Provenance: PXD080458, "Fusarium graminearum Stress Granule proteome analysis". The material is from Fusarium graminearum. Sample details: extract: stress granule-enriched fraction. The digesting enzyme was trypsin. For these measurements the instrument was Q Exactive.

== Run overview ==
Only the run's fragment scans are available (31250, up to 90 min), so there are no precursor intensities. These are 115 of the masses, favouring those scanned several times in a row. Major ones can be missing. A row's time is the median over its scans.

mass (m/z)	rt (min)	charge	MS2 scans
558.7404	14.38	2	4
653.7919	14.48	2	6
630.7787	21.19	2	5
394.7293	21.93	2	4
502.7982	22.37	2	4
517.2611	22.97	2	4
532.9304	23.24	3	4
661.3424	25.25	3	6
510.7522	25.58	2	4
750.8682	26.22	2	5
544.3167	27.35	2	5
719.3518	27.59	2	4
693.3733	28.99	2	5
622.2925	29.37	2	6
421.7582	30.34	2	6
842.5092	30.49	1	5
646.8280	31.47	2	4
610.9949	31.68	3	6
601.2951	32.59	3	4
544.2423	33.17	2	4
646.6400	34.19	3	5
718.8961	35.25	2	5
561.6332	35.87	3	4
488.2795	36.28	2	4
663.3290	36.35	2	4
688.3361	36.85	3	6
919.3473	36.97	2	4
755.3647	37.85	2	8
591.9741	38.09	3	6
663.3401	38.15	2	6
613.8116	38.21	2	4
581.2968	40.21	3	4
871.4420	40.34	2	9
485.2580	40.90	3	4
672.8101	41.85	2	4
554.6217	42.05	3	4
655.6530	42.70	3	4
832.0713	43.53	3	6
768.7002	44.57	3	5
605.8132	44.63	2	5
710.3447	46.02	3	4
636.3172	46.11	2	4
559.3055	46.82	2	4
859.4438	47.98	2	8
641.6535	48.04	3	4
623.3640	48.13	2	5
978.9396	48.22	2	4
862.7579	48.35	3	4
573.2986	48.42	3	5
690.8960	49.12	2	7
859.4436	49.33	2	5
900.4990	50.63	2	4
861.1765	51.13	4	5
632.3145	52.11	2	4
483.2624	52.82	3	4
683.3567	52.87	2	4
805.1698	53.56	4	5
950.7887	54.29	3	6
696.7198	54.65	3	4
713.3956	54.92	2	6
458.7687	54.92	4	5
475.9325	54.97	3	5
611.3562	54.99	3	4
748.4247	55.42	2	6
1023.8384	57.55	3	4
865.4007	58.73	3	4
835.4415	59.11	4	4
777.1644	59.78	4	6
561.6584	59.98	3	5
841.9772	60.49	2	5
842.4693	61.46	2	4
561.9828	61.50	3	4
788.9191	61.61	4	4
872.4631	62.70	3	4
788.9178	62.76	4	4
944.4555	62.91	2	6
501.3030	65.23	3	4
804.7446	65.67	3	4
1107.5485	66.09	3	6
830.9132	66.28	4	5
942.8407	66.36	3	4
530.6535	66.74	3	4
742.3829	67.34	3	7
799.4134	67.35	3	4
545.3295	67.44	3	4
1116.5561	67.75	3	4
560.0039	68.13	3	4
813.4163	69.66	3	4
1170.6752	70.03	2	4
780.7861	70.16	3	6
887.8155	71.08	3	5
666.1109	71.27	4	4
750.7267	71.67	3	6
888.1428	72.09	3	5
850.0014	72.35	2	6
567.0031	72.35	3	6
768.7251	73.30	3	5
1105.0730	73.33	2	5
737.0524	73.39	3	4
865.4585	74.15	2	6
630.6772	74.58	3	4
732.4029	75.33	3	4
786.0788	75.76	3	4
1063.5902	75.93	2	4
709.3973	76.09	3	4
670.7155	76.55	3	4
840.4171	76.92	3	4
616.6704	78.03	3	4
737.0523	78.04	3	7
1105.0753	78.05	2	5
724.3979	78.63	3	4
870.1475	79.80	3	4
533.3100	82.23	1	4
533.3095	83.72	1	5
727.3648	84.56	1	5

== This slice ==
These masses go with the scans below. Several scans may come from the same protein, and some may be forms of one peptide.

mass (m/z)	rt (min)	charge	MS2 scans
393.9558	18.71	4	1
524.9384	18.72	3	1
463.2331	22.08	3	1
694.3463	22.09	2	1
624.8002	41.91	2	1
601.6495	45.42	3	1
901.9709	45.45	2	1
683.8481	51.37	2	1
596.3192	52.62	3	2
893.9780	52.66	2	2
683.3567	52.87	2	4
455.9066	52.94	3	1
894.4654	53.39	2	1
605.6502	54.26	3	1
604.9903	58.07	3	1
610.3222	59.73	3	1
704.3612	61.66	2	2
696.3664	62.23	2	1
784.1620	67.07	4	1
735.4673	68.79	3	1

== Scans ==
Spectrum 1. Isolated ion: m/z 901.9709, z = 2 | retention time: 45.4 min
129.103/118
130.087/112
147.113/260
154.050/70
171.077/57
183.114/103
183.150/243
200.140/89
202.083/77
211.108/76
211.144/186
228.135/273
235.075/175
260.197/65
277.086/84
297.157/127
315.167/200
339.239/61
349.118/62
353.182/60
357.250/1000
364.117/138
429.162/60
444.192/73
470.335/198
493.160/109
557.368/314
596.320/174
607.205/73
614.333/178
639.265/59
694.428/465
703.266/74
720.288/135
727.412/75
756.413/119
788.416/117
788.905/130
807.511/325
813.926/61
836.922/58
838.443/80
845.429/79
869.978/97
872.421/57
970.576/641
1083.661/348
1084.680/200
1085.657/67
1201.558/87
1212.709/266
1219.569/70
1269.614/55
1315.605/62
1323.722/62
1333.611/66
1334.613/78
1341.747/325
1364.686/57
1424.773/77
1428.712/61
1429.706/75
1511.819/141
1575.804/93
Putative peptide: INSM[+15.9949]EEIYLHSLPIK (prob. 0.99)
Fragment matches: y1+ = 147.113, y2+ = 260.197, y3+ = 357.250, y4+ = 470.335, y5+ = 557.368, y6+ = 694.428, y7+ = 807.511, y8+ = 970.576, y9+ = 1083.661, y10+ = 1212.709, y11+ = 1341.747, y13+ = 1575.804, y13++ = 788.416, y14++ = 845.429, b2+ = 228.135, b3+ = 315.167, b6+ = 720.288, b11+ = 1333.611, y1-H2O+ = 129.103, y1-NH3+ = 130.087, y3-H2O+ = 339.239, y12-CH4SO+ = 1424.773, y13-CH4SO+ = 1511.819, y13-CH4SO++ = 756.413, y14-NH3++ = 836.922, b2-NH3+ = 211.108, b3-H2O+ = 297.157, b4-H2O+ = 444.192, b6-NH3+ = 703.266, b11-CH4SO+ = 1269.614, b11-H2O+ = 1315.605, a2+ = 200.140, parent-CH4SO++ = 869.978, internal LP-CO = 183.150, internal NS = 202.083, internal LP = 211.144, internal SM[+15.9949] = 235.075, internal M[+15.9949]E = 277.086, internal NSM[+15.9949] = 349.118, internal SM[+15.9949]E = 364.117, internal SM[+15.9949]EE = 493.160, b11+ isotope = 1334.613

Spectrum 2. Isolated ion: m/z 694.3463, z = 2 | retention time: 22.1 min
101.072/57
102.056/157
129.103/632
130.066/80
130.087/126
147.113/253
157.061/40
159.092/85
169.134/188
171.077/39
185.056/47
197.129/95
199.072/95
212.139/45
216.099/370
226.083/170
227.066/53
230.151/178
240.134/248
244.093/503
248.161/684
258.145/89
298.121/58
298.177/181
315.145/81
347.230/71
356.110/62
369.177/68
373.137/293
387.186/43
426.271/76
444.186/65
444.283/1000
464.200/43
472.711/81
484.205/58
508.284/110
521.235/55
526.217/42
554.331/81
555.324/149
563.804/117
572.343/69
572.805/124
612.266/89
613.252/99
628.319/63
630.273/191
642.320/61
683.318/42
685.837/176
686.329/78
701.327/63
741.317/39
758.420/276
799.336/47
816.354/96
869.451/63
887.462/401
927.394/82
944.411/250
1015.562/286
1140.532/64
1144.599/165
Putative peptide: NEEKEWQPVTK (prob. 0.99)
Fragment matches: y1+ = 147.113, y2+ = 248.161, y3+ = 347.230, y4+ = 444.283, y5+ = 572.343, y6+ = 758.420, y7+ = 887.462, y8+ = 1015.562, y8++ = 508.284, y9+ = 1144.599, y9++ = 572.805, b2+ = 244.093, b3+ = 373.137, b5+ = 630.273, b6+ = 816.354, b7+ = 944.411, b7++ = 472.711, b8++ = 521.235, b9+ = 1140.532, y1-H2O+ = 129.103, y1-NH3+ = 130.087, y2-H2O+ = 230.151, y4-H2O+ = 426.271, y5-H2O+ = 554.331, y7-H2O+ = 869.451, y9-H2O++ = 563.804, y10-H2O++ = 628.319, b2-H2O+ = 226.083, b2-NH3+ = 227.066, b3-NH3+ = 356.110, b4-NH3+ = 484.205, b5-H2O+ = 612.266, b5-NH3+ = 613.252, b6-NH3+ = 799.336, b7-NH3+ = 927.394, b7-NH3++ = 464.200, a2+ = 216.099, parent-NH3++ = 685.837, internal PV-CO = 169.134, internal PV = 197.129, internal EK-H2O = 240.134, internal EK = 258.145, internal PVT = 298.177, internal WQ = 315.145, internal EEK-H2O = 369.177, internal EEK = 387.186, internal EWQ = 444.186, imm Q = 101.072, imm E = 102.056, imm W = 159.092

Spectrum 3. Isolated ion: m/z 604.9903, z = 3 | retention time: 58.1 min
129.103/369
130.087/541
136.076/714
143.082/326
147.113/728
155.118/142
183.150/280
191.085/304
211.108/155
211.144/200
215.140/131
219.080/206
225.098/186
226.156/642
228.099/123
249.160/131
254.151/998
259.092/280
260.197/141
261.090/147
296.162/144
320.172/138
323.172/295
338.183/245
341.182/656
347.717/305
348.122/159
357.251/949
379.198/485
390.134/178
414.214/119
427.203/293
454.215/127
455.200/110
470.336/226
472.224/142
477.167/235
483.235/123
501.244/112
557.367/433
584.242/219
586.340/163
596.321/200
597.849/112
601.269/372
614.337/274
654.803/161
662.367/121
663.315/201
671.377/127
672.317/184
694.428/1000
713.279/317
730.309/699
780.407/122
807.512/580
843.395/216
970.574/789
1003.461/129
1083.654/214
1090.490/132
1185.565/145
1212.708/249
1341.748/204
Against scan 1, the neutral mass is about 10.02 Da heavier. Recurring here: that scan's y4+, y5+, y6+, y7+, y8+, y9+, y10+ and y11+. Moved by the same mass: scan 1's b6+ to 730.309.
Putative peptide: [+26.0157]-INSMEEIYLHSLPIK (prob. 0.90)
Fragment matches: y1+ = 147.113, y2+ = 260.197, y3+ = 357.251, y4+ = 470.336, y5+ = 557.367, y6+ = 694.428, y6++ = 347.717, y7+ = 807.512, y8+ = 970.574, y9+ = 1083.654, y10+ = 1212.708, y11+ = 1341.748, y11++ = 671.377, y13++ = 780.407, b2+ = 254.151, b3+ = 341.182, b4+ = 472.224, b5+ = 601.269, b6+ = 730.309, b7+ = 843.395, b11++ = 672.317, y1-H2O+ = 129.103, y1-NH3+ = 130.087, y10-H2O++ = 597.849, y11-H2O++ = 662.367, b3-H2O+ = 323.172, b4-H2O+ = 454.215, b4-NH3+ = 455.200, b5-NH3+ = 584.242, b6-NH3+ = 713.279, b11-H2O++ = 663.315, a2+ = 226.156, internal LP-CO = 183.150, internal SM-CO = 191.085, internal LP = 211.144, internal SM = 219.080, internal HS = 225.098, internal EE = 259.092, internal ME = 261.090, internal LHS-H2O = 320.172, internal LHS = 338.183, internal SME = 348.122, internal MEE = 390.134, internal YLH = 414.214, internal SMEE = 477.167, internal YLHS = 501.244, imm Y = 136.076

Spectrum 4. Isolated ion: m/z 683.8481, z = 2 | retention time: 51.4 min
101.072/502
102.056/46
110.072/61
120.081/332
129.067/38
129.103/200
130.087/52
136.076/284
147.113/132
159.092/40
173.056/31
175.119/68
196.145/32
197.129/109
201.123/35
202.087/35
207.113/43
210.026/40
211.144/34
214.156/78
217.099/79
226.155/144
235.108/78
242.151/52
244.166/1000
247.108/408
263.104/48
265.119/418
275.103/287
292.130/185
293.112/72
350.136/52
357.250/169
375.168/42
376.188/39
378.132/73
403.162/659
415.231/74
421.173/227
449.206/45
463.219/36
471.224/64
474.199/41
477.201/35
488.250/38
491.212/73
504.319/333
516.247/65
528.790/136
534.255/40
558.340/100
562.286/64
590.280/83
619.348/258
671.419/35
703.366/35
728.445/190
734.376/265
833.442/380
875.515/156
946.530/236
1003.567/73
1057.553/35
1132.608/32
Putative peptide: EYQIVDN[+0.9840]FLPK (prob. 0.99)
Fragment matches: y1+ = 147.113, y2+ = 244.166, y3+ = 357.250, y4+ = 504.319, y5+ = 619.348, y6+ = 734.376, y7+ = 833.442, y8+ = 946.530, b2+ = 293.112, b3+ = 421.173, b4+ = 534.255, y1-H2O+ = 129.103, y1-NH3+ = 130.087, y2-H2O+ = 226.155, y9-NH3+ = 1057.553, y9-H2O++ = 528.790, b2-H2O+ = 275.103, b3-H2O+ = 403.162, b4-H2O+ = 516.247, a1+ = 102.056, a2+ = 265.119, internal LP = 211.144, internal QI-CO = 214.156, internal N[+0.9840]F-CO = 235.108, internal QI = 242.151, internal N[+0.9840]F = 263.104, internal YQ = 292.130, internal N[+0.9840]FL = 376.188, internal DN[+0.9840]F = 378.132, internal VDN[+0.9840]F = 477.201, internal DN[+0.9840]FL = 491.212, imm Q = 101.072, imm F = 120.081, imm Y = 136.076

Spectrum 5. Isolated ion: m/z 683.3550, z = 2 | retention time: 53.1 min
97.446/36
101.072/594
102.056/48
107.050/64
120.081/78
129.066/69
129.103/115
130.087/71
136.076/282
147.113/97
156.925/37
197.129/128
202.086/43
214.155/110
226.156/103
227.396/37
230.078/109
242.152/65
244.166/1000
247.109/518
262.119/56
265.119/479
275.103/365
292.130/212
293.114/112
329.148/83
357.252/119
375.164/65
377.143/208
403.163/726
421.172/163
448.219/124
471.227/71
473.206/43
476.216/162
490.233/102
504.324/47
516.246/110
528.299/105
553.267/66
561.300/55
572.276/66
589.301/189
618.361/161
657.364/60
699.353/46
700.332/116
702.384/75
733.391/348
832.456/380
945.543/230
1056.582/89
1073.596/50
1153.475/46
Relative to scan 4, this peptide measures about 0.99 Da lighter. The peaks in common include that scan's b2+, b3+, y1+, y2+, y3+ and y4+. Moved by the same mass: scan 4's y5+ to 618.361, y6+ to 733.391, y7+ to 832.456, y8+ to 945.543.
Putative peptide: EYQIVDNFLPK (prob. 0.99)
Fragment matches: y1+ = 147.113, y2+ = 244.166, y3+ = 357.252, y4+ = 504.324, y5+ = 618.361, y6+ = 733.391, y7+ = 832.456, y8+ = 945.543, y9+ = 1073.596, b2+ = 293.114, b3+ = 421.172, y1-H2O+ = 129.103, y1-NH3+ = 130.087, y2-H2O+ = 226.156, y9-NH3+ = 1056.582, y9-H2O++ = 528.299, b2-H2O+ = 275.103, b3-H2O+ = 403.163, b4-H2O+ = 516.246, a1+ = 102.056, a2+ = 265.119, internal QI-CO = 214.155, internal DN = 230.078, internal QI = 242.152, internal NF = 262.119, internal YQ = 292.130, internal VDN = 329.148, internal DNF = 377.143, internal VDNF = 476.216, internal DNFL = 490.233, imm Q = 101.072, imm F = 120.081, imm Y = 136.076

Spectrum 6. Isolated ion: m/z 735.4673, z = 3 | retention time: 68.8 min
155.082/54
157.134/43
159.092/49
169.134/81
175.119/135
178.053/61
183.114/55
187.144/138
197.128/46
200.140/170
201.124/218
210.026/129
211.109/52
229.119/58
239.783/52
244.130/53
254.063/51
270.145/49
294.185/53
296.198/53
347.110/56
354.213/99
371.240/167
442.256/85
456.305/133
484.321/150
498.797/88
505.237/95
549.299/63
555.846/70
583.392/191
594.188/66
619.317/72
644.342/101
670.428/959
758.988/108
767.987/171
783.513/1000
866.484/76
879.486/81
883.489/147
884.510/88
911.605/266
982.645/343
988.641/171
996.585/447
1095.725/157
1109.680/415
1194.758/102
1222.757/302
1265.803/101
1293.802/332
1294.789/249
Putative peptide: EVATAIRAAIIIAKLSVIPVR (prob. 0.99)
Fragment matches: y1+ = 175.119, y3+ = 371.240, y4+ = 484.321, y5+ = 583.392, y6+ = 670.428, y7+ = 783.513, y8+ = 911.605, y8++ = 456.305, y9+ = 982.645, y10+ = 1095.725, y19++ = 988.641, b2+ = 229.119, b9+ = 883.489, b9++ = 442.256, b10+ = 996.585, b10++ = 498.797, b11+ = 1109.680, b12+ = 1222.757, b13+ = 1293.802, b15++ = 767.987, y3-NH3+ = 354.213, b2-H2O+ = 211.109, b9-NH3+ = 866.484, b15-H2O++ = 758.988, a2+ = 201.124, a12+ = 1194.758, a13+ = 1265.803, internal PV-CO = 169.134, internal PV = 197.128, internal AK = 200.140, internal ATA = 244.130

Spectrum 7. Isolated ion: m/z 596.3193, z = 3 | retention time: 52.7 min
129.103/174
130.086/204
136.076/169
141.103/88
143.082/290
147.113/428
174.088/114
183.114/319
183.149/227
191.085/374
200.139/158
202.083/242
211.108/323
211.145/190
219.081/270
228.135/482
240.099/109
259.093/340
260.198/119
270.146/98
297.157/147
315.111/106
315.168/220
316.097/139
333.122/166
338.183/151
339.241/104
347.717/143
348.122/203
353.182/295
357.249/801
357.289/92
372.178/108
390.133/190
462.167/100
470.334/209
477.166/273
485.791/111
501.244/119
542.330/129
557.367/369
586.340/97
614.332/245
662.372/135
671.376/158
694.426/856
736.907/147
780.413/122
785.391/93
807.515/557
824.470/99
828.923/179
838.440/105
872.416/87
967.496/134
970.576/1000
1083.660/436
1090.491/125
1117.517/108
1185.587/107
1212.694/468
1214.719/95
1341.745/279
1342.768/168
Relative to scan 1, this peptide measures about 15.99 Da lighter. The peaks in common include that scan's y4+, y5+, y6+, y7+, y8+, y9+, y10+ and y11+. Shifted by that mass, divided by the ion's charge: that scan's y13++ to 780.413.
Putative peptide: INSMEEIYLHSLPIK (prob. 0.99)
Fragment matches: y1+ = 147.113, y2+ = 260.198, y3+ = 357.249, y4+ = 470.334, y5+ = 557.367, y6+ = 694.426, y6++ = 347.717, y7+ = 807.515, y8+ = 970.576, y8++ = 485.791, y9+ = 1083.660, y9++ = 542.330, y10+ = 1212.694, y11+ = 1341.745, y11++ = 671.376, y13++ = 780.413, b2+ = 228.135, b3+ = 315.168, y1-H2O+ = 129.103, y1-NH3+ = 130.086, y3-H2O+ = 339.241, y11-H2O++ = 662.372, y14-NH3++ = 828.923, b2-NH3+ = 211.108, b3-H2O+ = 297.157, a2+ = 200.139, internal NS-CO = 174.088, internal LP-CO = 183.149, internal SM-CO = 191.085, internal NS = 202.083, internal LP = 211.145, internal SM = 219.081, internal EE = 259.093, internal NSM-H2O = 315.111, internal NSM = 333.122, internal LHS = 338.183, internal SME = 348.122, internal EEI = 372.178, internal MEE = 390.133, internal NSME = 462.167, internal SMEE = 477.166, internal YLHS = 501.244, imm Y = 136.076

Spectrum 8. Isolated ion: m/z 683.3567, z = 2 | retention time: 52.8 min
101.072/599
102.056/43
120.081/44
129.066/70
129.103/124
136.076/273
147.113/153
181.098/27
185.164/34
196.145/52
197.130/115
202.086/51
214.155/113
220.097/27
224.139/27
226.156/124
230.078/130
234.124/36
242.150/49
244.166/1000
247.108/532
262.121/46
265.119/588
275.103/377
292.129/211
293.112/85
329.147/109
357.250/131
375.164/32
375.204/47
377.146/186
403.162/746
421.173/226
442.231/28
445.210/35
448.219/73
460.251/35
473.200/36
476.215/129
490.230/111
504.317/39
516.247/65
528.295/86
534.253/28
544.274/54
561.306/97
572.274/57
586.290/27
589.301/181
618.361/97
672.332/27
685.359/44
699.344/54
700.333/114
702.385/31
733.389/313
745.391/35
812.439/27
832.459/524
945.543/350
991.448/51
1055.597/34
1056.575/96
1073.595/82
Same precursor as scan 5 and at about the same time. Shared peaks include scan 5's y2+, y3+, y4+, y5+, y6+, y7+, y8+ and y9+.
Putative peptide: EYQIVDNFLPK (prob. 0.99)
Fragment matches: y1+ = 147.113, y2+ = 244.166, y3+ = 357.250, y4+ = 504.317, y5+ = 618.361, y6+ = 733.389, y7+ = 832.459, y8+ = 945.543, y9+ = 1073.595, b2+ = 293.112, b3+ = 421.173, b4+ = 534.253, y1-H2O+ = 129.103, y2-H2O+ = 226.156, y9-H2O+ = 1055.597, y9-NH3+ = 1056.575, y9-H2O++ = 528.295, b2-H2O+ = 275.103, b3-H2O+ = 403.162, b4-H2O+ = 516.247, b8-H2O+ = 991.448, a1+ = 102.056, a2+ = 265.119, internal QI-CO = 214.155, internal DN = 230.078, internal NF-CO = 234.124, internal QI = 242.150, internal NF = 262.121, internal YQ = 292.129, internal VDN = 329.147, internal NFL = 375.204, internal DNF = 377.146, internal IVDN = 442.231, internal VDNF = 476.215, internal DNFL = 490.230, imm Q = 101.072, imm F = 120.081, imm Y = 136.076

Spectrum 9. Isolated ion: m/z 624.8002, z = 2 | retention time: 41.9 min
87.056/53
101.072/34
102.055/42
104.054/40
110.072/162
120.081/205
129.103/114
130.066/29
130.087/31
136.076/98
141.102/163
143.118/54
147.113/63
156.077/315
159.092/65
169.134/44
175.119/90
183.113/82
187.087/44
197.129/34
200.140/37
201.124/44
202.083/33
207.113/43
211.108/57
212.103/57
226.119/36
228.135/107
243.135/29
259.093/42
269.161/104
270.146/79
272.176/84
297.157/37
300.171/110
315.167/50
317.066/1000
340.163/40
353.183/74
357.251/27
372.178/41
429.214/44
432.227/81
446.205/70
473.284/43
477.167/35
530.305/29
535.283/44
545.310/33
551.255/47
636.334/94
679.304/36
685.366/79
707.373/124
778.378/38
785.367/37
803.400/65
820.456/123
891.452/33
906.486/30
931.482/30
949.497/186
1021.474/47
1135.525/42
Relative to scan 7, the neutral mass is about 538.35 Da lighter. Shared peaks include scan 7's b2+ and b3+. Shifted by that mass: that scan's y6+ to 156.077 (y1+ here), y7+ to 269.161 (y2+ here), y8+ to 432.227 (y3+ here), y9+ to 545.310 (y4+ here), y11+ to 803.400 (y6+ here).
Putative peptide: INSMEEIYLH (prob. 0.99)
Fragment matches: y1+ = 156.077, y2+ = 269.161, y3+ = 432.227, y4+ = 545.310, y6+ = 803.400, y8+ = 1021.474, b2+ = 228.135, b3+ = 315.167, b4+ = 446.205, b2-NH3+ = 211.108, b3-H2O+ = 297.157, a2+ = 200.140, internal EEI = 372.178, internal SMEE = 477.167, imm N = 87.056, imm E = 102.055, imm M = 104.054, imm H = 110.072, imm Y = 136.076

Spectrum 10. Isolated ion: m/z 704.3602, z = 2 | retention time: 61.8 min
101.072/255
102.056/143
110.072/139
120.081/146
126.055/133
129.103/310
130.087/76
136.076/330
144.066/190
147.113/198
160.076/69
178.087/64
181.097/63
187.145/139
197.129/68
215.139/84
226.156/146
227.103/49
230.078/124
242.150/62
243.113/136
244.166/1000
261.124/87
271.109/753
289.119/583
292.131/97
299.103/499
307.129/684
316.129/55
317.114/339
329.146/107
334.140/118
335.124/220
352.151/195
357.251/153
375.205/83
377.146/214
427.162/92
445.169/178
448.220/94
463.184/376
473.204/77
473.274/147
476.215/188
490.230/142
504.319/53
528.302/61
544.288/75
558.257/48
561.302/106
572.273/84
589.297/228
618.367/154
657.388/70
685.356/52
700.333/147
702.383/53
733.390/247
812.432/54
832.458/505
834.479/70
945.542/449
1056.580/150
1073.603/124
Compared with scan 8, the neutral mass is about 42.01 Da heavier. The peaks in common include scan 8's y2+, y3+, y4+, y5+, y6+, y7+, y8+ and y9+. Moved by the same mass: scan 8's b2+ to 335.124, b3+ to 463.184.
Putative peptide: [+42.0106]-EYQIVDNFLPK (prob. 0.75)
Fragment matches: y1+ = 147.113, y2+ = 244.166, y3+ = 357.251, y4+ = 504.319, y5+ = 618.367, y6+ = 733.390, y7+ = 832.458, y8+ = 945.542, y8++ = 473.274, y9+ = 1073.603, b2+ = 335.124, b3+ = 463.184, y1-H2O+ = 129.103, y1-NH3+ = 130.087, y2-H2O+ = 226.156, y9-NH3+ = 1056.580, y9-H2O++ = 528.302, b2-H2O+ = 317.114, b3-H2O+ = 445.169, b4-H2O+ = 558.257, a1+ = 144.066, a2+ = 307.129, internal DN = 230.078, internal QI = 242.150, internal YQ = 292.131, internal VDN = 329.146, internal NFL = 375.205, internal DNF = 377.146, internal VDNF = 476.215, internal DNFL = 490.230, imm Q = 101.072, imm E = 102.056, imm F = 120.081, imm Y = 136.076

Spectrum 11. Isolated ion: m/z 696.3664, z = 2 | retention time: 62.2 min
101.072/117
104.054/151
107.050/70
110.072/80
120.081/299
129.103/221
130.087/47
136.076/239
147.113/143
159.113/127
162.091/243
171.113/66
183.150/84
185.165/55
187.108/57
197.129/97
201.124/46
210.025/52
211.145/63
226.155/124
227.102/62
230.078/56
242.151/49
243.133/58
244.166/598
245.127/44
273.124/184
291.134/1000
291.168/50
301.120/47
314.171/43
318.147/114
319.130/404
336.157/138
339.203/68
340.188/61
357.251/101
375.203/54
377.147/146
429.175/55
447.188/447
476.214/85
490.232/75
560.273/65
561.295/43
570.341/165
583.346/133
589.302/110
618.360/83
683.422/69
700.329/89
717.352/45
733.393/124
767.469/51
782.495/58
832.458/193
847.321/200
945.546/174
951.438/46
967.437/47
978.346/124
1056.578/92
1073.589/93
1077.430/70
Compared with scan 8, the neutral mass is about 26.02 Da heavier. Shared peaks include scan 8's y1+, y2+, y3+, y5+, y6+, y7+ and y8+. Moved by the same mass: scan 8's b2+ to 319.130, b3+ to 447.188, b4+ to 560.273.
Putative peptide: [+26.0157]-EYQIVDNFLPK (prob. 0.90)
Fragment matches: y1+ = 147.113, y2+ = 244.166, y3+ = 357.251, y5+ = 618.360, y6+ = 733.393, y7+ = 832.458, y8+ = 945.546, b2+ = 319.130, b3+ = 447.188, b4+ = 560.273, y1-H2O+ = 129.103, y1-NH3+ = 130.087, y2-H2O+ = 226.155, y9-NH3+ = 1056.578, b2-H2O+ = 301.120, b3-H2O+ = 429.175, a2+ = 291.134, internal LP-CO = 183.150, internal LP = 211.145, internal DN = 230.078, internal QI = 242.151, internal NFL = 375.203, internal DNF = 377.147, internal VDNF = 476.214, internal DNFL = 490.232, imm Q = 101.072, imm F = 120.081, imm Y = 136.076

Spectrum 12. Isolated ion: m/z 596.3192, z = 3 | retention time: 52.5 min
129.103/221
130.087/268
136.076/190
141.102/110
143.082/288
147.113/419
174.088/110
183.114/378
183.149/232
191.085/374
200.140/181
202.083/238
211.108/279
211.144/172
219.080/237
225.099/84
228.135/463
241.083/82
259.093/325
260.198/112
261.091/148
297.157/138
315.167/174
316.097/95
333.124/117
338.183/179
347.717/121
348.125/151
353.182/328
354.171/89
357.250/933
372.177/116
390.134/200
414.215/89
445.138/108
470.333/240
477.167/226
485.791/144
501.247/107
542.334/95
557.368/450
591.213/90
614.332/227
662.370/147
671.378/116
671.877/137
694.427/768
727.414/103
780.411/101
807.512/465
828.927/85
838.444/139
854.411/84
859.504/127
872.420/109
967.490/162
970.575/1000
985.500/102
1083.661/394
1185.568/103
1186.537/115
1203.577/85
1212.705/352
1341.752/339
Same precursor as scan 7 and at about the same time. Recurring here: that scan's y8+, y8++, y9+, y9++, y10+, y11+, y11++ and y13++.
Putative peptide: INSMEEIYLHSLPIK (prob. 0.99)
Fragment matches: y1+ = 147.113, y2+ = 260.198, y3+ = 357.250, y4+ = 470.333, y5+ = 557.368, y6+ = 694.427, y6++ = 347.717, y7+ = 807.512, y8+ = 970.575, y8++ = 485.791, y9+ = 1083.661, y9++ = 542.334, y10+ = 1212.705, y11+ = 1341.752, y11++ = 671.378, y13++ = 780.411, b2+ = 228.135, b3+ = 315.167, y1-H2O+ = 129.103, y1-NH3+ = 130.087, y11-H2O++ = 662.370, y14-NH3++ = 828.927, b2-NH3+ = 211.108, b3-H2O+ = 297.157, a2+ = 200.140, internal NS-CO = 174.088, internal LP-CO = 183.149, internal SM-CO = 191.085, internal NS = 202.083, internal LP = 211.144, internal SM = 219.080, internal HS = 225.099, internal EE-H2O = 241.083, internal EE = 259.093, internal ME = 261.091, internal NSM = 333.124, internal LHS = 338.183, internal SME = 348.125, internal EEI = 372.177, internal MEE = 390.134, internal YLH = 414.215, internal SMEE = 477.167, internal YLHS = 501.247, imm Y = 136.076, y11++ isotope = 671.877

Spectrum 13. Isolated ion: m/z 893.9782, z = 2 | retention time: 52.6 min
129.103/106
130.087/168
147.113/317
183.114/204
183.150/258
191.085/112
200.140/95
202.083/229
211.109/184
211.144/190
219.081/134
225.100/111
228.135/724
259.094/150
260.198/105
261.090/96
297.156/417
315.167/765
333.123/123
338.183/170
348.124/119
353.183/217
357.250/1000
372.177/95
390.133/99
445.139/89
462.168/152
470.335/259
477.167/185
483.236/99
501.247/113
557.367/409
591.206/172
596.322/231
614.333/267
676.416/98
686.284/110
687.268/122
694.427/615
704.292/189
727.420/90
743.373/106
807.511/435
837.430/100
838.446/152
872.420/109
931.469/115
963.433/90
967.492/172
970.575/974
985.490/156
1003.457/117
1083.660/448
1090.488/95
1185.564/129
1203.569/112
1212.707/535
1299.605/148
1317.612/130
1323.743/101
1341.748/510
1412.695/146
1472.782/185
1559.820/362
The same neutral mass as scan 7, in a different charge state and at about the same time. The peaks in common include scan 7's y4+, y5+, y6+, y7+, y8+, y9+, y10+ and y11+.
Putative peptide: INSMEEIYLHSLPIK (prob. 0.99)
Fragment matches: y1+ = 147.113, y2+ = 260.198, y3+ = 357.250, y4+ = 470.335, y5+ = 557.367, y6+ = 694.427, y7+ = 807.511, y8+ = 970.575, y9+ = 1083.660, y10+ = 1212.707, y11+ = 1341.748, y12+ = 1472.782, y13+ = 1559.820, y14++ = 837.430, b2+ = 228.135, b3+ = 315.167, b6+ = 704.292, b11+ = 1317.612, y1-H2O+ = 129.103, y1-NH3+ = 130.087, y6-H2O+ = 676.416, y11-H2O+ = 1323.743, b2-NH3+ = 211.109, b3-H2O+ = 297.156, b6-H2O+ = 686.284, b6-NH3+ = 687.268, b11-H2O+ = 1299.605, b12-H2O+ = 1412.695, a2+ = 200.140, internal LP-CO = 183.150, internal SM-CO = 191.085, internal NS = 202.083, internal LP = 211.144, internal SM = 219.081, internal HS = 225.100, internal EE = 259.094, internal ME = 261.090, internal NSM = 333.123, internal LHS = 338.183, internal SME = 348.124, internal EEI = 372.177, internal MEE = 390.133, internal NSME = 462.168, internal SMEE = 477.167, internal YLHS = 501.247

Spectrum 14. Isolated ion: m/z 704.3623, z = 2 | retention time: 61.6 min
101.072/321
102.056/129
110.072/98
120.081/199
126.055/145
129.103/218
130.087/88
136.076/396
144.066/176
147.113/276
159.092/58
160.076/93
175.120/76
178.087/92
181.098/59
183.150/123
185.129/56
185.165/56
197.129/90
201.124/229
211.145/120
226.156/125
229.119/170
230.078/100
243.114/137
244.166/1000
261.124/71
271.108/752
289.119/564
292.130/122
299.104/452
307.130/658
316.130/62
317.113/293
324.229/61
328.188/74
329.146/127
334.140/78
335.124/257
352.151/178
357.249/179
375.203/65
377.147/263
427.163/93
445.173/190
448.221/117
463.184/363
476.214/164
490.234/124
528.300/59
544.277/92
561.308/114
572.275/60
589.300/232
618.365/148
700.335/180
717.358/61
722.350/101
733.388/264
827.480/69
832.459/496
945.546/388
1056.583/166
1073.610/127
Relative to scan 8, this peptide measures about 42.01 Da heavier. Shared peaks include scan 8's y1+, y2+, y3+, y5+, y6+, y7+, y8+ and y9+. Moved by the same mass: that scan's b2+ to 335.124, b3+ to 463.184.
Putative peptide: [+42.0106]-EYQIVDNFLPK (prob. 0.80)
Fragment matches: y1+ = 147.113, y2+ = 244.166, y3+ = 357.249, y5+ = 618.365, y6+ = 733.388, y7+ = 832.459, y8+ = 945.546, y9+ = 1073.610, b2+ = 335.124, b3+ = 463.184, y1-H2O+ = 129.103, y1-NH3+ = 130.087, y2-H2O+ = 226.156, y9-NH3+ = 1056.583, y9-H2O++ = 528.300, b2-H2O+ = 317.113, b3-H2O+ = 445.173, a1+ = 144.066, a2+ = 307.130, internal LP-CO = 183.150, internal LP = 211.145, internal DN = 230.078, internal YQ = 292.130, internal IVD = 328.188, internal VDN = 329.146, internal NFL = 375.203, internal DNF = 377.147, internal VDNF = 476.214, internal DNFL = 490.234, imm Q = 101.072, imm E = 102.056, imm F = 120.081, imm Y = 136.076

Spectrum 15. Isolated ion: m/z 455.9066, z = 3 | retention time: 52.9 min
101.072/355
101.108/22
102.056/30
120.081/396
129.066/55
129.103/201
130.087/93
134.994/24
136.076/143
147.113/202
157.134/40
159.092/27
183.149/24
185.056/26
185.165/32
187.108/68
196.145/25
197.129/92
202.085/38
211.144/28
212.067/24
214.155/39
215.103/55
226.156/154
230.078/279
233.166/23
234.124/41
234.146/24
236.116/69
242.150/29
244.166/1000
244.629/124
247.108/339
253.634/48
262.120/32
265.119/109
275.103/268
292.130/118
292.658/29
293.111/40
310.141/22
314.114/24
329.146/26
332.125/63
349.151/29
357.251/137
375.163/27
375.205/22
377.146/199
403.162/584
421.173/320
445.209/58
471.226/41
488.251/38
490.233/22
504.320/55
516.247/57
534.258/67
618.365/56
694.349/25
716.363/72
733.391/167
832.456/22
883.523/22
Same neutral mass as scan 8, at another charge and at about the same time. Recurring here: that scan's b4+, y1+, y2+, y3+, y4+, y5+, y6+ and y7+.
Putative peptide: EYQIVDNFLPK (prob. 0.99)
Fragment matches: y1+ = 147.113, y2+ = 244.166, y3+ = 357.251, y4+ = 504.320, y5+ = 618.365, y6+ = 733.391, y7+ = 832.456, b2+ = 293.111, b3+ = 421.173, b4+ = 534.258, y1-H2O+ = 129.103, y1-NH3+ = 130.087, y2-H2O+ = 226.156, y6-NH3+ = 716.363, b2-H2O+ = 275.103, b3-H2O+ = 403.162, b4-H2O+ = 516.247, a1+ = 102.056, a2+ = 265.119, internal LP-CO = 183.149, internal VD-CO = 187.108, internal DN-CO = 202.085, internal LP = 211.144, internal QI-CO = 214.155, internal VD = 215.103, internal DN = 230.078, internal NF-CO = 234.124, internal QI = 242.150, internal NF = 262.120, internal YQ = 292.130, internal VDN = 329.146, internal NFL = 375.205, internal DNF = 377.146, internal DNFL = 490.233, imm Q = 101.072, imm K = 101.108, imm F = 120.081, imm Y = 136.076

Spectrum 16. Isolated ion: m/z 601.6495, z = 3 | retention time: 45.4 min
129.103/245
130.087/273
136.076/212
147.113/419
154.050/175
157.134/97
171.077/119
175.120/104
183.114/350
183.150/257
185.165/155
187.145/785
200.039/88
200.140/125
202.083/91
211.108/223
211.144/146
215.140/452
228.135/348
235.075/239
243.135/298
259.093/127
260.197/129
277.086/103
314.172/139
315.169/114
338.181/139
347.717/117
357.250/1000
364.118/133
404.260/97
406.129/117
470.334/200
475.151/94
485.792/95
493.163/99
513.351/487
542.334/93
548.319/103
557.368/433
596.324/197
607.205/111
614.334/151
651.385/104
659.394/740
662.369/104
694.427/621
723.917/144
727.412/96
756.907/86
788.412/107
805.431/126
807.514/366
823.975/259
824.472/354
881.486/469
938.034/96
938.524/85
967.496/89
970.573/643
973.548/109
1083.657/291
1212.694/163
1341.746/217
The same neutral mass as scan 1, in a different charge state and at about the same time. Recurring here: scan 1's y5+, y6+, y7+, y8+, y9+, y10+, y11+ and y13++.
Putative peptide: INSM[+15.9949]EEIYLHSLPIK (prob. 0.99)
Fragment matches: y1+ = 147.113, y2+ = 260.197, y3+ = 357.250, y4+ = 470.334, y5+ = 557.368, y6+ = 694.427, y6++ = 347.717, y7+ = 807.514, y7++ = 404.260, y8+ = 970.573, y8++ = 485.792, y9+ = 1083.657, y9++ = 542.334, y10+ = 1212.694, y11+ = 1341.746, y13++ = 788.412, b2+ = 228.135, b3+ = 315.169, y1-H2O+ = 129.103, y1-NH3+ = 130.087, y11-H2O++ = 662.369, b2-NH3+ = 211.108, a2+ = 200.140, internal LP-CO = 183.150, internal NS = 202.083, internal LP = 211.144, internal EI-CO = 215.140, internal SM[+15.9949] = 235.075, internal EI = 243.135, internal EE = 259.093, internal M[+15.9949]E = 277.086, internal LHS = 338.181, internal SM[+15.9949]E = 364.118, internal M[+15.9949]EE = 406.129, internal SM[+15.9949]EE = 493.163, imm Y = 136.076

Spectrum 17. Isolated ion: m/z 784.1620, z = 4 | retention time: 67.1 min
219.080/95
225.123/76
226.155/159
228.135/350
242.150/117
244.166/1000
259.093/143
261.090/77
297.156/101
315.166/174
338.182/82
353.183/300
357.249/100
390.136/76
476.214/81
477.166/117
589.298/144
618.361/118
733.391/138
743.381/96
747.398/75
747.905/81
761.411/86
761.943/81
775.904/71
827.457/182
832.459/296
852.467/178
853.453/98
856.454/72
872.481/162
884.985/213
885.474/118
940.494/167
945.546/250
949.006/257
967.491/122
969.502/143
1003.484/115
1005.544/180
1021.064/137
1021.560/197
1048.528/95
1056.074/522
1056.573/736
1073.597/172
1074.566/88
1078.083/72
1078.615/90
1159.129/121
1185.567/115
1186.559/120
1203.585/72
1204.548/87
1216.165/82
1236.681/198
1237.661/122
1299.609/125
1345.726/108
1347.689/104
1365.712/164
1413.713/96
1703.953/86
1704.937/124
Against scan 13, this peptide measures about 1346.68 Da heavier. The peaks in common include scan 13's b2+ and b3+. Shifted by that mass: that scan's y3+ to 1703.953 (y14+ here).
Putative peptide: INSMEEIYLHSLPIKEYQIVDNFLPK (prob. 0.99)
Fragment matches: y2+ = 244.166, y3+ = 357.249, y5+ = 618.361, y6+ = 733.391, y7+ = 832.459, y8+ = 945.546, y9+ = 1073.597, y10+ = 1236.681, y11+ = 1365.712, y12++ = 747.398, y14+ = 1703.953, y14++ = 852.467, y17++ = 1021.064, y19++ = 1159.129, y23+++ = 940.494, y24+++ = 969.502, b2+ = 228.135, b3+ = 315.166, b15++ = 884.985, y2-H2O+ = 226.155, y9-NH3+ = 1056.573, y11-H2O+ = 1347.689, b3-H2O+ = 297.156, b11-H2O+ = 1299.609, internal SM = 219.080, internal QI = 242.150, internal EE = 259.093, internal ME = 261.090, internal LHS = 338.182, internal MEE = 390.136, internal VDNF = 476.214, internal SMEE = 477.166, y12++ isotope = 747.905, y17++ isotope = 1021.560

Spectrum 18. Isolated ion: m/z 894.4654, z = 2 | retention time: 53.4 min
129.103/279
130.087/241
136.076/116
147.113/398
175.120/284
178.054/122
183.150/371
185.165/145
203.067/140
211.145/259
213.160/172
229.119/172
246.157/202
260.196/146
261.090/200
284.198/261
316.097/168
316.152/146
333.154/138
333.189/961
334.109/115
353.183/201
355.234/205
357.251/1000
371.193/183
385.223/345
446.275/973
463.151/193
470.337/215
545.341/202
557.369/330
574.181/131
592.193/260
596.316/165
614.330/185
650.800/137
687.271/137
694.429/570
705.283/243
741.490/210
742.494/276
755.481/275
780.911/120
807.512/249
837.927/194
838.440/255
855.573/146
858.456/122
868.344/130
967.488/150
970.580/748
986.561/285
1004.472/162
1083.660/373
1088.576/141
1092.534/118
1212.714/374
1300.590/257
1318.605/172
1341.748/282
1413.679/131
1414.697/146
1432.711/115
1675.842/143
Relative to scan 13, the neutral mass is about 0.97 Da heavier. Recurring here: that scan's y4+, y5+, y6+, y7+, y8+, y9+, y10+ and y11+. Shifted by that mass, divided by the ion's charge: that scan's b11+ to 1318.605, y14++ to 837.927.
Putative peptide: IN[+0.9840]SMEEIYLHSLPIK (prob. 0.98)
Fragment matches: y1+ = 147.113, y2+ = 260.196, y3+ = 357.251, y4+ = 470.337, y5+ = 557.369, y6+ = 694.429, y7+ = 807.512, y8+ = 970.580, y9+ = 1083.660, y10+ = 1212.714, y11+ = 1341.748, y14++ = 837.927, b2+ = 229.119, b3+ = 316.152, b6+ = 705.283, b11+ = 1318.605, y1-H2O+ = 129.103, y1-NH3+ = 130.087, b6-H2O+ = 687.271, b11-H2O+ = 1300.590, b11-H2O++ = 650.800, b12-H2O+ = 1413.679, internal LP-CO = 183.150, internal N[+0.9840]S = 203.067, internal LP = 211.145, internal ME = 261.090, internal N[+0.9840]SM-H2O = 316.097, internal N[+0.9840]SM = 334.109, internal N[+0.9840]SME = 463.151, imm Y = 136.076

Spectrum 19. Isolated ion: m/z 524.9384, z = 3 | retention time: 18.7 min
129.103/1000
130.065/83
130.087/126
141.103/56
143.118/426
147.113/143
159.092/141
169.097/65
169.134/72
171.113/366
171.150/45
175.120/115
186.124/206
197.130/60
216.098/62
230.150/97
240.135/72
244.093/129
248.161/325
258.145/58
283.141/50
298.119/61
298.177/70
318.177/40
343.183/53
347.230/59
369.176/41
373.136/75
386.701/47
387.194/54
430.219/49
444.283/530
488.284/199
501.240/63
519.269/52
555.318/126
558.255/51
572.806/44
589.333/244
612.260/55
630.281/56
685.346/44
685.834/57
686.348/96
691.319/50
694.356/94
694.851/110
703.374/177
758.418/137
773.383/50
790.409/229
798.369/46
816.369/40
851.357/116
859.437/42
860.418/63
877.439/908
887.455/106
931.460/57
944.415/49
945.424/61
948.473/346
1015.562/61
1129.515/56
Compared with scan 2, the neutral mass is about 185.12 Da heavier. The peaks in common include scan 2's y1+, y2+, y3+, y4+, y6+, y8+ and y9++. Shifted by that mass: that scan's b3+ to 558.255 (b5+ here).
Putative peptide: GKNEEKEWQPVTK (prob. 0.99)
Fragment matches: y1+ = 147.113, y2+ = 248.161, y3+ = 347.230, y4+ = 444.283, y6+ = 758.418, y8+ = 1015.562, y9++ = 572.806, b2+ = 186.124, b5+ = 558.255, b6+ = 686.348, b8++ = 501.240, y1-H2O+ = 129.103, y1-NH3+ = 130.087, y2-H2O+ = 230.150, y5-NH3+ = 555.318, y11-H2O++ = 685.346, y11-NH3++ = 685.834, b2-NH3+ = 169.097, b3-NH3+ = 283.141, b7-NH3+ = 798.369, parent-NH3+++ = 519.269, internal PVT = 298.177, internal NEE = 373.136, imm W = 159.092

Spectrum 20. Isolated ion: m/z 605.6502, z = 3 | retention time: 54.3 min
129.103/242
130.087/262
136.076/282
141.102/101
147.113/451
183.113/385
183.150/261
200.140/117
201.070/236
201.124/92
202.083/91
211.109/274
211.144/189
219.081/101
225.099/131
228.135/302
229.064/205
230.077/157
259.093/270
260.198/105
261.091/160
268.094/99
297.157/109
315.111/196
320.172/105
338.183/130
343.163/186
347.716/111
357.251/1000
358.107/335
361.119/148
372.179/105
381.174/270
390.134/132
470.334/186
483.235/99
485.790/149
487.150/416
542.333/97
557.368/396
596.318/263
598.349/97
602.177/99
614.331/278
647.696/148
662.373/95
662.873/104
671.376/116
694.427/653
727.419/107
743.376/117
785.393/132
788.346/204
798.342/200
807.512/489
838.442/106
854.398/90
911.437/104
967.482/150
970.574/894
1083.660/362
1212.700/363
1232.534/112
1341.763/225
Relative to scan 13, this peptide measures about 27.99 Da heavier. The peaks in common include that scan's y3+, y4+, y5+, y6+, y7+, y8+, y9+ and y10+. Moved by the same mass: that scan's b3+ to 343.163.
Putative peptide: INS[+27.9949]MEEIYLHSLPIK (prob. 0.90)
Fragment matches: y1+ = 147.113, y2+ = 260.198, y3+ = 357.251, y4+ = 470.334, y5+ = 557.368, y6+ = 694.427, y6++ = 347.716, y7+ = 807.512, y8+ = 970.574, y8++ = 485.790, y9+ = 1083.660, y9++ = 542.333, y10+ = 1212.700, y11++ = 671.376, b2+ = 228.135, b3+ = 343.163, y1-H2O+ = 129.103, y1-NH3+ = 130.087, y11-H2O++ = 662.373, b2-NH3+ = 211.109, a2+ = 200.140, internal SL-H2O = 183.113, internal LP-CO = 183.150, internal SL = 201.124, internal NS[+27.9949]-CO = 202.083, internal LP = 211.144, internal HS = 225.099, internal NS[+27.9949] = 230.077, internal EE = 259.093, internal ME = 261.091, internal LHS-H2O = 320.172, internal LHS = 338.183, internal NS[+27.9949]M = 361.119, internal EEI = 372.179, internal MEE = 390.134, imm Y = 136.076, y11-H2O++ isotope = 662.873

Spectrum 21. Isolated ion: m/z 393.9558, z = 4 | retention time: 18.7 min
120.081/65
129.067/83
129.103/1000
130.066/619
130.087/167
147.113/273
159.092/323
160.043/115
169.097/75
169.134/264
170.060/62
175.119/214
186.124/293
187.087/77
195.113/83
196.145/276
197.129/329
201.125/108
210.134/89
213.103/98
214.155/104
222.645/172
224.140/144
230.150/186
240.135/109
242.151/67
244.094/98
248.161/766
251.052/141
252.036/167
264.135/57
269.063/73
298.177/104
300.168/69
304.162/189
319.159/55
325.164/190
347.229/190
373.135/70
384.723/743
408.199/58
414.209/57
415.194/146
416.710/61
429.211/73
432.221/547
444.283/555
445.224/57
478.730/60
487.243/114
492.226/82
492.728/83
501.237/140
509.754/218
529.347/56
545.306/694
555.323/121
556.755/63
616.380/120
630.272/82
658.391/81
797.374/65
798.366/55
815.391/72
The same neutral mass as scan 19, in a different charge state and at about the same time. Shared peaks include that scan's b2+, b8++, y1+, y2+, y3+ and y4+.
Putative peptide: GKNEEKEWQPVTK (prob. 0.99)
Fragment matches: y1+ = 147.113, y2+ = 248.161, y3+ = 347.229, y4+ = 444.283, y4++ = 222.645, b2+ = 186.124, b3+ = 300.168, b4+ = 429.211, b7+ = 815.391, b7++ = 408.199, b8++ = 501.237, y1-H2O+ = 129.103, y1-NH3+ = 130.087, y2-H2O+ = 230.150, b2-NH3+ = 169.097, b7-H2O+ = 797.374, b7-NH3+ = 798.366, b8-NH3++ = 492.728, b9-NH3++ = 556.755, internal PVT = 298.177, internal NEE = 373.135, imm W = 159.092

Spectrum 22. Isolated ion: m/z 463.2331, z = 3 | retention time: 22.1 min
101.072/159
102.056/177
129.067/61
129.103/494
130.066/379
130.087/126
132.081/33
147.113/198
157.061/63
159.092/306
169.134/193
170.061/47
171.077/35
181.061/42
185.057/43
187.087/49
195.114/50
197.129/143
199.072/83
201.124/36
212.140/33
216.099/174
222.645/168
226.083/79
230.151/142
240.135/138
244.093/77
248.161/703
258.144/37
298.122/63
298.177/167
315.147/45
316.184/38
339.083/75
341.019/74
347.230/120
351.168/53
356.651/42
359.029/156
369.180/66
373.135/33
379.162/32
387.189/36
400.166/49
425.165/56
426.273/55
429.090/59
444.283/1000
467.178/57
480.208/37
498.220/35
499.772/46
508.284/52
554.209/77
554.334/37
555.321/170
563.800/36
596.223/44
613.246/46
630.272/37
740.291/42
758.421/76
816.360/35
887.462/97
Same neutral mass as scan 2, at another charge and at about the same time. Recurring here: scan 2's b6+, y1+, y2+, y3+, y4+, y6+, y7+ and y8++.
Putative peptide: NEEKEWQPVTK (prob. 0.99)
Fragment matches: y1+ = 147.113, y2+ = 248.161, y3+ = 347.230, y4+ = 444.283, y4++ = 222.645, y6+ = 758.421, y7+ = 887.462, y8++ = 508.284, b2+ = 244.093, b3+ = 373.135, b5+ = 630.272, b6+ = 816.360, y1-H2O+ = 129.103, y1-NH3+ = 130.087, y2-H2O+ = 230.151, y4-H2O+ = 426.273, y5-H2O+ = 554.334, y5-NH3+ = 555.321, y8-NH3++ = 499.772, y9-H2O++ = 563.800, b2-H2O+ = 226.083, b5-NH3+ = 613.246, b6-NH3++ = 400.166, a2+ = 216.099, internal PV-CO = 169.134, internal PV = 197.129, internal VT = 201.124, internal EK-H2O = 240.135, internal EK = 258.144, internal PVT = 298.177, internal WQ = 315.147, internal EEK-H2O = 369.180, internal EEK = 387.189, imm Q = 101.072, imm E = 102.056, imm W = 159.092

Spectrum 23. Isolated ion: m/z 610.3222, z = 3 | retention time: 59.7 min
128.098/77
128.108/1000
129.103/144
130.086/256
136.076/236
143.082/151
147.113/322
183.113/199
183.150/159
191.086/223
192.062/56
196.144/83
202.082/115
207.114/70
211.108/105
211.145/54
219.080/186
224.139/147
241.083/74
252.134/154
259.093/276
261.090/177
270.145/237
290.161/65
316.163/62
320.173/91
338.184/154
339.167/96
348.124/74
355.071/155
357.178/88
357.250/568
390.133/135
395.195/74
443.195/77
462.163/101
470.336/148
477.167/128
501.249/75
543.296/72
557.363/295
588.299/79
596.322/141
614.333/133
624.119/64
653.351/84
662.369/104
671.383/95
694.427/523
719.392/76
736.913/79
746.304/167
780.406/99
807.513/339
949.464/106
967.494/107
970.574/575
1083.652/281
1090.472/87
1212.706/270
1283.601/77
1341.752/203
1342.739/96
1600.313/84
Relative to scan 13, the neutral mass is about 42.00 Da heavier. The peaks in common include scan 13's y4+, y5+, y6+, y7+, y8+, y9+, y10+ and y11+. Moved by the same mass: that scan's b2+ to 270.145, b3+ to 357.178, b6+ to 746.304.
Putative peptide: [+42.0106]-INSMEEIYLHSLPIK (prob. 0.85)
Fragment matches: y1+ = 147.113, y3+ = 357.250, y4+ = 470.336, y5+ = 557.363, y6+ = 694.427, y7+ = 807.513, y8+ = 970.574, y9+ = 1083.652, y10+ = 1212.706, y11+ = 1341.752, y11++ = 671.383, y13++ = 780.406, b2+ = 270.145, b3+ = 357.178, b6+ = 746.304, y1-H2O+ = 129.103, y1-NH3+ = 130.086, y11-H2O++ = 662.369, b2-H2O+ = 252.134, b3-H2O+ = 339.167, a1+ = 128.108, internal LP-CO = 183.150, internal SM-CO = 191.086, internal NS = 202.082, internal LP = 211.145, internal SM = 219.080, internal EE-H2O = 241.083, internal EE = 259.093, internal ME = 261.090, internal LHS-H2O = 320.173, internal LHS = 338.184, internal SME = 348.124, internal MEE = 390.133, internal SMEE = 477.167, internal YLHS = 501.249, imm Y = 136.076

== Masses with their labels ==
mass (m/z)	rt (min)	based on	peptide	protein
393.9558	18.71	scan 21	GKNEEKEWQPVTK	Small ribosomal subunit protein uS5 (A0A2H3FY04)
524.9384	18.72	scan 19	GKNEEKEWQPVTK	Small ribosomal subunit protein uS5 (A0A2H3FY04)
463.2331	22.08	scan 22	NEEKEWQPVTK	Small ribosomal subunit protein uS5 (A0A2H3FY04)
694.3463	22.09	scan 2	NEEKEWQPVTK	Small ribosomal subunit protein uS5 (A0A2H3FY04)
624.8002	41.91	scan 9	INSMEEIYLH	Small ribosomal subunit protein uS5 (A0A2H3FY04)
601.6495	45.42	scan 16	INSM[+15.9949]EEIYLHSLPIK	Small ribosomal subunit protein uS5 (A0A2H3FY04)
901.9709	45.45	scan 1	INSM[+15.9949]EEIYLHSLPIK	Small ribosomal subunit protein uS5 (A0A2H3FY04)
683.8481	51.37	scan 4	EYQIVDN[+0.9840]FLPK	Small ribosomal subunit protein uS5 (A0A2H3FY04)
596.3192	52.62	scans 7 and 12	INSMEEIYLHSLPIK	Small ribosomal subunit protein uS5 (A0A2H3FY04)
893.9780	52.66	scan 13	INSMEEIYLHSLPIK	Small ribosomal subunit protein uS5 (A0A2H3FY04)
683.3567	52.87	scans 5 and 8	EYQIVDNFLPK	Small ribosomal subunit protein uS5 (A0A2H3FY04)
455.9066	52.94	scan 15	EYQIVDNFLPK	Small ribosomal subunit protein uS5 (A0A2H3FY04)
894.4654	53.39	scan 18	IN[+0.9840]SMEEIYLHSLPIK	Small ribosomal subunit protein uS5 (A0A2H3FY04)
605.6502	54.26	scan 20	INS[+27.9949]MEEIYLHSLPIK	Small ribosomal subunit protein uS5 (A0A2H3FY04)
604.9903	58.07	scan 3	[+26.0157]-INSMEEIYLHSLPIK	Small ribosomal subunit protein uS5 (A0A2H3FY04)
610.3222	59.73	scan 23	[+42.0106]-INSMEEIYLHSLPIK	Small ribosomal subunit protein uS5 (A0A2H3FY04)
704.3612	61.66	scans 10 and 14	[+42.0106]-EYQIVDNFLPK (uncertain)	Small ribosomal subunit protein uS5 (A0A2H3FY04), if the peptide is right
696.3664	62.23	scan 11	[+26.0157]-EYQIVDNFLPK	Small ribosomal subunit protein uS5 (A0A2H3FY04)
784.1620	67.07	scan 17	INSMEEIYLHSLPIKEYQIVDNFLPK	Small ribosomal subunit protein uS5 (A0A2H3FY04)
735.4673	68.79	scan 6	EVATAIRAAIIIAKLSVIPVR	Small ribosomal subunit protein uS5 (A0A2H3FY04)

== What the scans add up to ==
- Scans 1, 2, 3, 4, 5, 6, 7, 8, 9, 11, 12, 13, 15, 16, 17, 18, 19, 20, 21, 22 and 23: 7 peptides of Small ribosomal subunit protein uS5 (FUG_LOCUS289739, A0A2H3FY04, Gibberella zeae). These scans cover residues 32-44, 54-79 and 124-144 of its 257 residues. Scans 10 and 14 may belong here too.